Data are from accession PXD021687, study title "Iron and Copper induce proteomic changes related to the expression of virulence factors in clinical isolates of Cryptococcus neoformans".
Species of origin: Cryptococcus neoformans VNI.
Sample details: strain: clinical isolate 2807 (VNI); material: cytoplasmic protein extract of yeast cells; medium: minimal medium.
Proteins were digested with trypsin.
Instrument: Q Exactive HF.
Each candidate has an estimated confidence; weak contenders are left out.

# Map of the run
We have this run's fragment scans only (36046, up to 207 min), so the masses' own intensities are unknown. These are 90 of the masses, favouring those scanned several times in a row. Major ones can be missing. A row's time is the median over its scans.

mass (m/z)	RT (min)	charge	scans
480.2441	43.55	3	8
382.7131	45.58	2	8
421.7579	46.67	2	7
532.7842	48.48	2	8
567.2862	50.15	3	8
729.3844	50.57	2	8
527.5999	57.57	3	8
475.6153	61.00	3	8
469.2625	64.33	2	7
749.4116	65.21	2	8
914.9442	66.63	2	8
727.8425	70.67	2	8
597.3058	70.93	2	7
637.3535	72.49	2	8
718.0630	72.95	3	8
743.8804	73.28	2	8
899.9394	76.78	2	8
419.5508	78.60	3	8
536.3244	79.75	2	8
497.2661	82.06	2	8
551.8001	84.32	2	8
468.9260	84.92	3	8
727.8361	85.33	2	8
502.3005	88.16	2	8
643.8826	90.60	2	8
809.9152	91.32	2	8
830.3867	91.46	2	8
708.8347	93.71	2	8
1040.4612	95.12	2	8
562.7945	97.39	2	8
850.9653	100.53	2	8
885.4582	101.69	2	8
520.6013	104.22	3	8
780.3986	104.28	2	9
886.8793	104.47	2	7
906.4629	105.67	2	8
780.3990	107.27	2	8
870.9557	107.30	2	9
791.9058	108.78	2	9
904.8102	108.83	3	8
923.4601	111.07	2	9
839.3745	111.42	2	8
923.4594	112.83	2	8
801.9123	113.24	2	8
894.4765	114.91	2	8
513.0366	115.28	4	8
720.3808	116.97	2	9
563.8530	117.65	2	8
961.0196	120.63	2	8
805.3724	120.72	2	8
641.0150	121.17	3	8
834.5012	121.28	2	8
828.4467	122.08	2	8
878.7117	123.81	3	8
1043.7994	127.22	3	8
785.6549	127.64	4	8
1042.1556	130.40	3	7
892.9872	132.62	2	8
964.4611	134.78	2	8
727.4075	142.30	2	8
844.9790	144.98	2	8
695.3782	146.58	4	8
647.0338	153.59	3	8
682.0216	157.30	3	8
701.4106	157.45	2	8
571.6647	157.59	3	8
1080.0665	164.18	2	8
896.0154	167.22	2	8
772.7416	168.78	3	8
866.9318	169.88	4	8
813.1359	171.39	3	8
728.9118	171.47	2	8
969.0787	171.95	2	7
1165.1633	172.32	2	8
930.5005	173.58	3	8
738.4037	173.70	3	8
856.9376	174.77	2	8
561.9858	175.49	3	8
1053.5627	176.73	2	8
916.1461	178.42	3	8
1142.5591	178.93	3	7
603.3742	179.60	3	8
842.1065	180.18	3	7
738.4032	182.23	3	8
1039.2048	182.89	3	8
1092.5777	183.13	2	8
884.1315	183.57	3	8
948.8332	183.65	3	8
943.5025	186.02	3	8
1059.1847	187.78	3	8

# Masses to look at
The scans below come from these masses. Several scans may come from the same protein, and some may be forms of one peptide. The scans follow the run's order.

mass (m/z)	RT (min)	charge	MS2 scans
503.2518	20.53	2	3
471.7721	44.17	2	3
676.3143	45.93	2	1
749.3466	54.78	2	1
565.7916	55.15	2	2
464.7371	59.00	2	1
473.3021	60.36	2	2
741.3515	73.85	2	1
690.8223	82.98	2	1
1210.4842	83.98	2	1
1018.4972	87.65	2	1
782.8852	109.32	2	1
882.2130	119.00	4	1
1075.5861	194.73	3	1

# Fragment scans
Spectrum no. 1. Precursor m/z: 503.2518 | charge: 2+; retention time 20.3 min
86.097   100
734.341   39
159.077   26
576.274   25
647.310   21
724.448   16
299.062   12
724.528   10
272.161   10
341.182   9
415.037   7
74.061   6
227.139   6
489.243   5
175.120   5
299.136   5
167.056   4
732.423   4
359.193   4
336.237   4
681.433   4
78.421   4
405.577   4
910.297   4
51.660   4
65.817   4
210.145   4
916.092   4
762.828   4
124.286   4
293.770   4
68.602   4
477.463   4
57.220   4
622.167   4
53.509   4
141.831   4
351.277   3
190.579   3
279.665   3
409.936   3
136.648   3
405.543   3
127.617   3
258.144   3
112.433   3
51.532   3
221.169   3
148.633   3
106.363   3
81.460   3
Ranked matches:
* TGLSASANER | 99%
Protein: Glyoxal oxidase (CNAG_02030, J9VVQ4)
Annotation: y1 +R 175.12, y4 +ANE 489.24, y5 +S 576.27, y6 +A 647.31, y7 +S 734.34, b2 +TG 159.08, b3 +L 272.16, b4 +S 359.19, b4-H2O 341.18, a1 74.06, internal GLS 258.14, imm. L/I 86.10

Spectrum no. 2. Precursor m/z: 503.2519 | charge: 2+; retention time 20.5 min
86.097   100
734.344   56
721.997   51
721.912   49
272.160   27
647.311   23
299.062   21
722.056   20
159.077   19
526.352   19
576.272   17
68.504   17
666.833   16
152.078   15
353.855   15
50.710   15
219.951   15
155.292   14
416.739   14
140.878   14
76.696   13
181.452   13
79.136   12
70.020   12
The same precursor as scan 1 and at about the same time. Recurring here: that scan's b2, b3, y5, y6 and y7.
Ranked matches:
* TGLSASANER | 90%
Protein: Glyoxal oxidase (CNAG_02030, J9VVQ4)
Annotation: y5 576.27, y6 +A 647.31, y7 +S 734.34, b2 +TG 159.08, b3 +L 272.16, imm. L/I 86.10

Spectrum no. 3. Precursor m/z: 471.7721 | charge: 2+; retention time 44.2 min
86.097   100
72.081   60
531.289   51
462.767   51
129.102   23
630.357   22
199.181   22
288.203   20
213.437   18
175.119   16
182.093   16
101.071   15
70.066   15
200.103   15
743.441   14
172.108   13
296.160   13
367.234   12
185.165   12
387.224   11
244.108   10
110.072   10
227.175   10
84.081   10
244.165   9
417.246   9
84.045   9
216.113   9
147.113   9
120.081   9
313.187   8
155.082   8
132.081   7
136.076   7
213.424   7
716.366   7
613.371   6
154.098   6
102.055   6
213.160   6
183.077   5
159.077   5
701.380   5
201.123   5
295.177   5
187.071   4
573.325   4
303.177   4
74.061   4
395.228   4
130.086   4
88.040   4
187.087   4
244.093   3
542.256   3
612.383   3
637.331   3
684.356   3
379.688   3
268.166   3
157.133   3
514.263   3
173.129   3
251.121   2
Ranked matches:
* QALVNEIR | 99%
Protein: Ribosome assembly factor mrt4 (CNAG_03789, J9VIQ4)
Annotation: y1 +R 175.12, y2 +I 288.20, y3 +E 417.25, y4 +N 531.29, y5 +V 630.36, y6 +L 743.44, b2 +QA 200.10, b3 +L 313.19, y4-NH3 514.26, b2-H2O 182.09, b2-NH3 183.08, b3-H2O 295.18, b3-NH3 296.16, b4-NH3 395.23, b6-H2O 637.33, a1 101.07, a2 172.11, parent-H2O++ 462.77, internal LV-CO 185.17, internal LV 213.16, internal NE 244.09, imm. V 72.08, imm. E-H2O 84.05, imm. L/I 86.10, imm. E 102.06

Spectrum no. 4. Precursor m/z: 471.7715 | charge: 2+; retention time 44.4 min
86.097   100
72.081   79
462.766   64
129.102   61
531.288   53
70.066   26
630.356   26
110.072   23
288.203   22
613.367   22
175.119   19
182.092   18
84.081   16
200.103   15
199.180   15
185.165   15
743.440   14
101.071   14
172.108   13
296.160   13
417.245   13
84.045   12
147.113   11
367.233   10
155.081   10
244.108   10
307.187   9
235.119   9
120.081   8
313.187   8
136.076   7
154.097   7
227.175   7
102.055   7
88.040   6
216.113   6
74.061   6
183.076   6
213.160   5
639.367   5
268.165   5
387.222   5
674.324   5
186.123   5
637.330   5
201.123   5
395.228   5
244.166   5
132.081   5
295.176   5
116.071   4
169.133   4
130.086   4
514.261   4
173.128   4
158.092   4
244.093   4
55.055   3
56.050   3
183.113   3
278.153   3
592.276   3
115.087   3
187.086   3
Same precursor as scan 3 and at about the same time. Shared peaks include scan 3's b2, b3, y1, y2, y3, y4, y5 and y6.
Ranked matches:
* QALVNEIR | 99%
Protein: Ribosome assembly factor mrt4 (CNAG_03789, J9VIQ4)
Annotation: y1 +R 175.12, y2 +I 288.20, y3 +E 417.25, y4 +N 531.29, y5 +V 630.36, y6 +L 743.44, b2 +QA 200.10, b3 +L 313.19, y1-NH3 158.09, y4-NH3 514.26, b2-H2O 182.09, b2-NH3 183.08, b3-H2O 295.18, b3-NH3 296.16, b4-NH3 395.23, b6-H2O 637.33, a1 101.07, a2 172.11, parent-H2O++ 462.77, internal LV-CO 185.17, internal LV 213.16, internal NE 244.09, imm. V 72.08, imm. E-H2O 84.05, imm. L/I 86.10, imm. E 102.06

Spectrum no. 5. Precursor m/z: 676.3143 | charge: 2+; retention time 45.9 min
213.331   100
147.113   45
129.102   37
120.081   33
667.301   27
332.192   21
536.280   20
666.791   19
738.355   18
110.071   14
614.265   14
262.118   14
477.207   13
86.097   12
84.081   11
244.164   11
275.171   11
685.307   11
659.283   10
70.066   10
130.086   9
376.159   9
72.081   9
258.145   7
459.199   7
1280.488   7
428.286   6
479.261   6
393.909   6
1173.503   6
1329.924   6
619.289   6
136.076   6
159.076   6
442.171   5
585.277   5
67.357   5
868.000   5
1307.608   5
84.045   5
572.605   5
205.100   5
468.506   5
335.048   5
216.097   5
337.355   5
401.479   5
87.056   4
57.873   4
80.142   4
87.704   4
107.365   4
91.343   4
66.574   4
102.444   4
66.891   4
Ranked matches:
* GGFNTHAMGFGQK | 99%
Protein: Glyoxal oxidase (CNAG_02030, J9VVQ4)
Annotation: y1 +K 147.11, y2 +Q 275.17, y3 +G 332.19, y4 +F 479.26, y5 +G 536.28, y7 +AM 738.36, y11++ 619.29, b3 +GGF 262.12, b4 +N 376.16, b5 +T 477.21, b6 +H 614.27, b7 +A 685.31, y1-H2O 129.10, y1-NH3 130.09, y2-NH3 258.15, b5-H2O 459.20, a2 87.06, parent-H2O++ 667.30, internal NT 216.10, imm. Q-NH3 84.05, imm. K-NH3 84.08, imm. H 110.07, imm. F 120.08

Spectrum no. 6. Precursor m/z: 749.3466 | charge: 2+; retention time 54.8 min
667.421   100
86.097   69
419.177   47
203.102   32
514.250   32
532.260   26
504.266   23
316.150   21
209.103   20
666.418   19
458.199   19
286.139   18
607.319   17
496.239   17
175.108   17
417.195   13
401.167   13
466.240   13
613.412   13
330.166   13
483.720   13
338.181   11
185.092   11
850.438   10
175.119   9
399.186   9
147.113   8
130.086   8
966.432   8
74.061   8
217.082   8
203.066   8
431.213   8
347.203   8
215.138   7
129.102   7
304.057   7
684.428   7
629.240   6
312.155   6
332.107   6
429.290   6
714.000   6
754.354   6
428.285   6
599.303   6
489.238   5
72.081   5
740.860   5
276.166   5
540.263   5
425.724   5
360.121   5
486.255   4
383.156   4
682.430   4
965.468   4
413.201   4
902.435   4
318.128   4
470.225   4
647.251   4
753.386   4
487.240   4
Ranked matches:
* TTTDLPDM(+15.99)PYATR | 99%
Protein: Glyoxal oxidase (CNAG_02030, J9VVQ4)
Annotation: y1 +R 175.12, y2 +T 276.17, y3 +A 347.20, y5 +PY 607.32, y6 +M(+15.99) 754.35, y8 +PD 966.43, y8++ 483.72, y9++ +L 540.26, b2 +TT 203.10, b4 +TD 419.18, b5 +L 532.26, y8-CH4SO 902.44, b2-H2O 185.09, b3-H2O 286.14, b4-H2O 401.17, b5-H2O 514.25, a1 74.06, a2 175.11, a5 504.27, internal TD 217.08, internal TDL-H2O 312.16, internal TTD 318.13, internal TDL 330.17, internal PDM(+15.99) 360.12, internal TTDL 431.21, imm. L/I 86.10

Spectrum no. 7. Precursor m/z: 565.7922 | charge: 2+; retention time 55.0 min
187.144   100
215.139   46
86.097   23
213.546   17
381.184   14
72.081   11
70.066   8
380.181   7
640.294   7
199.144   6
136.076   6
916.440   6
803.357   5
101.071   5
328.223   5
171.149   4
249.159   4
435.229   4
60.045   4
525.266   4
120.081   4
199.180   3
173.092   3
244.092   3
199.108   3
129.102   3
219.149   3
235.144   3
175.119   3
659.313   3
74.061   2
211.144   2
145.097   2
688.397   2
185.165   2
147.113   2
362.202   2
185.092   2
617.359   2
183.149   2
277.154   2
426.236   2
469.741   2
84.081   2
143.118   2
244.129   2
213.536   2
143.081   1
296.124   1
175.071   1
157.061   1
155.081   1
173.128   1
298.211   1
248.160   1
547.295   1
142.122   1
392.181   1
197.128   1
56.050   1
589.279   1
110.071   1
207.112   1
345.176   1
Ranked matches:
* TILYDYNTK | 99%
Protein: Glyoxal oxidase (CNAG_02030, J9VVQ4)
Annotation: y1 +K 147.11, y2 +T 248.16, y3 +N 362.20, y4 +Y 525.27, y5 +D 640.29, y6 +Y 803.36, y7 +L 916.44, b2 +TI 215.14, b3 +L 328.22, y1-H2O 129.10, y3-NH3 345.18, b2-H2O 197.13, a1 74.06, a2 187.14, internal LY-CO 249.16, internal LY 277.15, internal LYD 392.18, imm. K-NH3 84.08, imm. L/I 86.10, imm. Y 136.08

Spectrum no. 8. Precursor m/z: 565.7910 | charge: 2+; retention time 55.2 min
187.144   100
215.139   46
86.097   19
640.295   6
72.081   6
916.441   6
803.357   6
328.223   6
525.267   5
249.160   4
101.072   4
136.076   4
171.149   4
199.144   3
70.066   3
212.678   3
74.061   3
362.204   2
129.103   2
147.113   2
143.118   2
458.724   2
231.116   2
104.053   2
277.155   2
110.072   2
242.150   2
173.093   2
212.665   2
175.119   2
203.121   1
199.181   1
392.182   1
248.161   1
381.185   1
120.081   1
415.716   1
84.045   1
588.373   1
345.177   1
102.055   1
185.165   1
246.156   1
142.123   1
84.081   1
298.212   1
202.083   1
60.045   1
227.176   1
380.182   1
The same precursor as scan 7 and at about the same time. Shared peaks include that scan's b3, y1, y2, y3, y4, y5, y6 and y7.
Ranked matches:
* TILYDYNTK | 99%
Protein: Glyoxal oxidase (CNAG_02030, J9VVQ4)
Annotation: y1 +K 147.11, y2 +T 248.16, y3 +N 362.20, y4 +Y 525.27, y5 +D 640.30, y6 +Y 803.36, y7 +L 916.44, y7++ 458.72, b2 +TI 215.14, b3 +L 328.22, y1-H2O 129.10, y3-NH3 345.18, a1 74.06, a2 187.14, internal IL-CO 199.18, internal IL 227.18, internal LY-CO 249.16, internal LY 277.16, internal LYD 392.18, imm. K-NH3 84.08, imm. L/I 86.10, imm. Y 136.08

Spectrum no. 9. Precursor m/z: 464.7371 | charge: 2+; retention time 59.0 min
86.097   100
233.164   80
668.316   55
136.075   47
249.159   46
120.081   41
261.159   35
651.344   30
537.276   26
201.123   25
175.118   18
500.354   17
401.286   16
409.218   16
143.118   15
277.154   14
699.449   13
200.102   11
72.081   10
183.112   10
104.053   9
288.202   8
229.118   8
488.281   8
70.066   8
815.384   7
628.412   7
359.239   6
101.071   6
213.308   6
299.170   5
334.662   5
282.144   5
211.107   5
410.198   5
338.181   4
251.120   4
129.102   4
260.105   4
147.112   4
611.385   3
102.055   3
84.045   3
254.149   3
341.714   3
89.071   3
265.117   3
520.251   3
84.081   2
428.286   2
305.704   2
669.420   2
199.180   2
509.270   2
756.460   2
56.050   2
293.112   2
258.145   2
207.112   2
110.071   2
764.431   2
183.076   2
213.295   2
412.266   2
Ranked matches:
* LFMQAYR | 99%
Protein: Glyoxal oxidase (CNAG_02030, J9VVQ4)
Annotation: y1 +R 175.12, y2 +Y 338.18, y3 +A 409.22, y4 +Q 537.28, y5 +M 668.32, y5++ 334.66, y6 +F 815.38, b2 +LF 261.16, a2 233.16, internal QA 200.10, internal MQ 260.11, imm. Q-NH3 84.05, imm. L/I 86.10, imm. Q 101.07, imm. M 104.05, imm. F 120.08, imm. Y 136.08
Likely interfering peptide: EVAQVLLR [z=2] - b2 229.12, y2 288.20, y3 401.29, y4 500.35, y5 628.41, y6 699.45

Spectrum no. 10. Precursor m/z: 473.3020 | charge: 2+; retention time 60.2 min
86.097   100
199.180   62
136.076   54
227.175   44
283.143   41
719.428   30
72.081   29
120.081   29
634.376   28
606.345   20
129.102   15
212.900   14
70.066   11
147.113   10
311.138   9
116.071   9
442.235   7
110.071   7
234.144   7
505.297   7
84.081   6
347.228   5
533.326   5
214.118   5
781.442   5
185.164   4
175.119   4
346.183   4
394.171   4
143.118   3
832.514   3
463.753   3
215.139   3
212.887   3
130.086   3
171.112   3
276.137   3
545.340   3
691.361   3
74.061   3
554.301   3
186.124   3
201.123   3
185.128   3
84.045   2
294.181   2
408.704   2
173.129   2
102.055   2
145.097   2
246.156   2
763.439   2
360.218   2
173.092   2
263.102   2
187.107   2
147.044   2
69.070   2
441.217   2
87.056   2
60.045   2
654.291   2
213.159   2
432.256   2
Ranked matches:
* ILITGTSLK | 99%
Protein: TatD DNase (CNAG_02431, J9VMF6)
Annotation: y1 +K 147.11, y3 +SL 347.23, y5 +GT 505.30, y6 +T 606.35, y7 +I 719.43, y7++ 360.22, y8 +L 832.51, b2 +IL 227.18, y1-H2O 129.10, y1-NH3 130.09, a2 199.18, internal SL-CO 173.13, internal SL 201.12, internal IT 215.14, imm. S 60.05, imm. T 74.06, imm. K-NH3 84.08, imm. L/I 86.10

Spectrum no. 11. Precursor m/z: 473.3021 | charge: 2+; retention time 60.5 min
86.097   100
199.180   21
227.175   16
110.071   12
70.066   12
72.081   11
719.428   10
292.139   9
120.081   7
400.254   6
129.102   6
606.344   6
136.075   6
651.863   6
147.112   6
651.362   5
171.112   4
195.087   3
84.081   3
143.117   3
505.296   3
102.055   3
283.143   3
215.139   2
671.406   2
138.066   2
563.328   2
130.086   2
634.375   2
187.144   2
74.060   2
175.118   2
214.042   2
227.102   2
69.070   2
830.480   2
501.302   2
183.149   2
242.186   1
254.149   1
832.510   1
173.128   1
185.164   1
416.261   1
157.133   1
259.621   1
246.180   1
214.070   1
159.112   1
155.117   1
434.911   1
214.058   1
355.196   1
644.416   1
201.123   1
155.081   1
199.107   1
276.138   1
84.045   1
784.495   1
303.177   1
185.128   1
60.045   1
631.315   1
The same precursor as scan 10 and at about the same time. Shared peaks include that scan's b2, y1, y5, y6, y7 and y8.
Ranked matches:
* ILITGTSLK | 99%
Protein: TatD DNase (CNAG_02431, J9VMF6)
Annotation: y1 +K 147.11, y5 505.30, y6 +T 606.34, y7 +I 719.43, y8 +L 832.51, b2 +IL 227.18, y1-H2O 129.10, y1-NH3 130.09, y2-H2O 242.19, a2 199.18, internal SL-CO 173.13, internal IT-CO 187.14, internal SL 201.12, internal IT 215.14, imm. S 60.05, imm. T 74.06, imm. K-NH3 84.08, imm. L/I 86.10
Likely interfering peptide: LPGHPELGLTPGVK [z=3] - y2 246.18, y4 400.25, y5 501.30, b6 631.32, y7 671.41, y8 784.50

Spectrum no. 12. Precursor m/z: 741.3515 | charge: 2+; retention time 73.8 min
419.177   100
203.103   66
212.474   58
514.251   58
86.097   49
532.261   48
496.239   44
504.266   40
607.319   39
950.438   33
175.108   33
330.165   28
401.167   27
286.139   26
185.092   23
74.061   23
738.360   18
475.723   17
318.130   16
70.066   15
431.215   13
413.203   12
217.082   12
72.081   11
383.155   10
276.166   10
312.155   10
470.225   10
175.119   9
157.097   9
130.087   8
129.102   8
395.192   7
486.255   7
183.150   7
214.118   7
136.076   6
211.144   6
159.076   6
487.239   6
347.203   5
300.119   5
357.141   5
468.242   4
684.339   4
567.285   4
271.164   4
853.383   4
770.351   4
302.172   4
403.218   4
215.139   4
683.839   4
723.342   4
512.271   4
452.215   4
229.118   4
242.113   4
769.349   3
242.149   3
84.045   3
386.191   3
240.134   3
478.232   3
Against scan 6, the neutral mass is about 15.99 Da lighter. Shared peaks include that scan's b2, b4, b5, y1, y2, y3 and y5. Moved by the same mass, divided by the ion's charge: that scan's y6 to 738.36, y8 to 950.44, y8++ to 475.72.
Ranked matches:
* TTTDLPDMPYATR | 99%
Protein: Glyoxal oxidase (CNAG_02030, J9VVQ4)
Annotation: y1 +R 175.12, y2 +T 276.17, y3 +A 347.20, y5 +PY 607.32, y6 +M 738.36, y7 +D 853.38, y8 +P 950.44, y8++ 475.72, b2 +TT 203.10, b4 +TD 419.18, b5 +L 532.26, b2-H2O 185.09, b3-H2O 286.14, b4-H2O 401.17, b5-H2O 514.25, a1 74.06, a2 175.11, a5 504.27, internal LP-CO 183.15, internal LP 211.14, internal TD 217.08, internal DL 229.12, internal TTD-H2O 300.12, internal TDL-H2O 312.16, internal TTD 318.13, internal TDL 330.17, internal TTDL 431.22, imm. P 70.07, imm. L/I 86.10, imm. Y 136.08

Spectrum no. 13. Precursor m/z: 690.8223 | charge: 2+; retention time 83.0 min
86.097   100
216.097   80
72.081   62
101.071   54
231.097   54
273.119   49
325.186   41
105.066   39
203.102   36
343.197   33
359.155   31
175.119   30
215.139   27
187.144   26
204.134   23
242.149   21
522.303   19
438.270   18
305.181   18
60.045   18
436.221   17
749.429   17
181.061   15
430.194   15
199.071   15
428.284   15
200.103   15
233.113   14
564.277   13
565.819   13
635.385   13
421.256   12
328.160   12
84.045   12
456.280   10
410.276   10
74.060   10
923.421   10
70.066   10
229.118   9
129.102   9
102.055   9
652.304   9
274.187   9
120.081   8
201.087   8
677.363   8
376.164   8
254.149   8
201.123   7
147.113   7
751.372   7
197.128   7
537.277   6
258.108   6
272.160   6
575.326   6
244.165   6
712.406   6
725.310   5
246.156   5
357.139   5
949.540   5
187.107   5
Ranked matches:
* SQGMGGWLQMTGK | 99%
Protein: Glyoxal oxidase (CNAG_02030, J9VVQ4)
Annotation: y1 +K 147.11, y2 +G 204.13, y3 +T 305.18, y4 +M 436.22, y5 +Q 564.28, y6 +L 677.36, b2 +SQ 216.10, b3 +G 273.12, y1-H2O 129.10, y2-NH3 187.11, b2-NH3 199.07, a1 60.05, imm. T 74.06, imm. Q-NH3 84.05, imm. L/I 86.10, imm. Q 101.07
Likely interfering peptide: TEQASLNLTFVR [z=2] - y1 175.12, b2 231.10, y2 274.19, b3 359.16, y3 421.26, b4 430.19, y4 522.30, y5 635.39, y6 749.43, y8 949.54

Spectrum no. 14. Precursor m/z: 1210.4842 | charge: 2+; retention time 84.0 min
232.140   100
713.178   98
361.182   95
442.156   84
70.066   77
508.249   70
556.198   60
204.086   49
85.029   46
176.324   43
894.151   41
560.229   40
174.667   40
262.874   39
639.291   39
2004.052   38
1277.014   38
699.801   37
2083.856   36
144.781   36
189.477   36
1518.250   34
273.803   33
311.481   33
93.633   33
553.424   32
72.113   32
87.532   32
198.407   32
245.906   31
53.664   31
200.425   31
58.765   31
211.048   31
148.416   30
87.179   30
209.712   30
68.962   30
Ranked matches:
* ISPDNDNPQYEDDDYMFEGR | 60%
Protein: Glyoxal oxidase (CNAG_02030, J9VVQ4), if the peptide is right
Annotation: y2 +GR 232.14, y3 +E 361.18, y4 +F 508.25, y5 +M 639.29, internal PDND 442.16, internal PDNDN 556.20, imm. P 70.07

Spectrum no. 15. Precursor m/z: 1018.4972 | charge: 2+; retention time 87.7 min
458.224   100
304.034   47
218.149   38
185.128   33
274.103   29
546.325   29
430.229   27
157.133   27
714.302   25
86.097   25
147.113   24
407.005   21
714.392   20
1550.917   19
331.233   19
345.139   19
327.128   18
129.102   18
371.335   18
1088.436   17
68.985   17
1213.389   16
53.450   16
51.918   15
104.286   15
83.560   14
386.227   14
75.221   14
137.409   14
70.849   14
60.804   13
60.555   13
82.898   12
Ranked matches:
* ALGDTPETEYQDGLSQIAK | 90%
Protein: Ribosome assembly factor mrt4 (CNAG_03789, J9VIQ4)
Annotation: y1 +K 147.11, y2 +A 218.15, y3 +I 331.23, y5 +SQ 546.33, b2 +AL 185.13, b5 +GDT 458.22, y1-H2O 129.10, a2 157.13, a5 430.23, internal GDT 274.10, imm. L/I 86.10

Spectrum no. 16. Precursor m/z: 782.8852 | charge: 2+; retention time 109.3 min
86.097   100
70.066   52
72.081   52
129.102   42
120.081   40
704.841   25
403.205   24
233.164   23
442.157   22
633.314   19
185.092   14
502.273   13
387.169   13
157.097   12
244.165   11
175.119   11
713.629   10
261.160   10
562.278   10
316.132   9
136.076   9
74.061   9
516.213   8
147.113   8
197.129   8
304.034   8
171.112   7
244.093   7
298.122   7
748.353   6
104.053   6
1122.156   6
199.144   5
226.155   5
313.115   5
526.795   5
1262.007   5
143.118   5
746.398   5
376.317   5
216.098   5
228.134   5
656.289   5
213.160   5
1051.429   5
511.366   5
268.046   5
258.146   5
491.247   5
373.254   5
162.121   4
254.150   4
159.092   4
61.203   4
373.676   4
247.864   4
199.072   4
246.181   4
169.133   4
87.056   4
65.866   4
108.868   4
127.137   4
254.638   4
Ranked matches:
* GVPSMAEFIMVGNGR | 99%
Protein: Glyoxal oxidase (CNAG_02030, J9VVQ4)
Annotation: y1 +R 175.12, y4 +GNG 403.21, y5 +V 502.27, y6 +M 633.31, y7 +I 746.40, y13++ 704.84, b2 +GV 157.10, b3 +P 254.15, a2 129.10, a3 226.16, internal VP-CO 169.13, internal PS 185.09, internal VP 197.13, internal FI-CO 233.16, internal FI 261.16, internal PSM-H2O 298.12, internal PSM 316.13, internal PSMA 387.17, internal PSMAE 516.21, imm. P 70.07, imm. V 72.08, imm. L/I 86.10, imm. N 87.06, imm. M 104.05, imm. F 120.08

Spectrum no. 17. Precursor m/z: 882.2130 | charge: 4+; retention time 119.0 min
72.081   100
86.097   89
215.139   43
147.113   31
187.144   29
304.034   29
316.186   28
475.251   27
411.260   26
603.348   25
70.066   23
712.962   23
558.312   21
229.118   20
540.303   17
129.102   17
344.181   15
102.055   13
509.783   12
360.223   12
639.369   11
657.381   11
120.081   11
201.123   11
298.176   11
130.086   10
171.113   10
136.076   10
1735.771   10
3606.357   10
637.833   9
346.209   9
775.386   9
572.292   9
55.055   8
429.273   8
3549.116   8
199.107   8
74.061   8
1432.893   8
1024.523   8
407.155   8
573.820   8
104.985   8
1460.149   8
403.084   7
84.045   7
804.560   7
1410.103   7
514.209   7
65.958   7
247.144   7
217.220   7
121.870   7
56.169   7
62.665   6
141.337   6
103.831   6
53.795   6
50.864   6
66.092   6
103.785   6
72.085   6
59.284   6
Ranked matches: no peptide assigned

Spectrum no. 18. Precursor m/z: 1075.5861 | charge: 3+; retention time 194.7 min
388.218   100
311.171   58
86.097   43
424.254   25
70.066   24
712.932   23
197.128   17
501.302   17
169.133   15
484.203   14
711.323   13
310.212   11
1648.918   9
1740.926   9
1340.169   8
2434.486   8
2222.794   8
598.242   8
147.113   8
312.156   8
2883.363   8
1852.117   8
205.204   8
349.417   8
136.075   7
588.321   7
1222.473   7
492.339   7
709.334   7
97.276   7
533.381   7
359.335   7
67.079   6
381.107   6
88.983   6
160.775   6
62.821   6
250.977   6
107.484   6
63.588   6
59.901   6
Ranked matches:
* DGDPVNLQFLTDTLPVNLYPLVWLLPSGK | 60%
Protein: Glyoxal oxidase (CNAG_02030, J9VVQ4), if the peptide is right
Annotation: y1 +K 147.11, y4 +PSG 388.22, y5 +L 501.30, b5 484.20, b6 +N 598.24, b7 +L 711.32, internal PV-CO 169.13, internal PV 197.13, internal LPV 310.21, internal PVN 311.17, internal DPV 312.16, internal PVNL 424.25, imm. P 70.07, imm. L/I 86.10, imm. Y 136.08

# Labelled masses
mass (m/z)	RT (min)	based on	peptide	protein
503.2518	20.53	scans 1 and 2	TGLSASANER	Glyoxal oxidase (J9VVQ4)
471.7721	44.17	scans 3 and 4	QALVNEIR	Ribosome assembly factor mrt4 (J9VIQ4)
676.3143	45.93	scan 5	GGFNTHAMGFGQK	Glyoxal oxidase (J9VVQ4)
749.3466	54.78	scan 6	TTTDLPDM(+15.99)PYATR	Glyoxal oxidase (J9VVQ4)
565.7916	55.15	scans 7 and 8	TILYDYNTK	Glyoxal oxidase (J9VVQ4)
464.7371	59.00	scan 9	LFMQAYR	Glyoxal oxidase (J9VVQ4)
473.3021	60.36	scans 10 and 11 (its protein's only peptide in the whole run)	ILITGTSLK	TatD DNase (J9VMF6) (rests on one peptide)
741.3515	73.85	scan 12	TTTDLPDMPYATR	Glyoxal oxidase (J9VVQ4)
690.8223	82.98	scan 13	SQGMGGWLQMTGK	Glyoxal oxidase (J9VVQ4)
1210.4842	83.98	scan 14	ISPDNDNPQYEDDDYMFEGR (uncertain)	Glyoxal oxidase (J9VVQ4), if the peptide is right
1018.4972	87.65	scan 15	ALGDTPETEYQDGLSQIAK	Ribosome assembly factor mrt4 (J9VIQ4)
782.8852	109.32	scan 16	GVPSMAEFIMVGNGR	Glyoxal oxidase (J9VVQ4)
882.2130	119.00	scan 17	unknown	-
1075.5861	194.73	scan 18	DGDPVNLQFLTDTLPVNLYPLVWLLPSGK (uncertain)	Glyoxal oxidase (J9VVQ4), if the peptide is right

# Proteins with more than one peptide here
- Scans 1, 2, 5, 6, 7, 8, 9, 12, 13 and 16: 7 peptides of Glyoxal oxidase (CNAG_02030, J9VVQ4). These scans cover residues 182-194, 266-272, 274-295, 431-440, 527-539 and 585-599 of its 677 residues. Scans 14 and 18 may belong here too.
- Scans 3, 4 and 15: 2 peptides of Ribosome assembly factor mrt4 (CNAG_03789, J9VIQ4). These scans cover residues 25-32 and 78-96 of its 245 residues.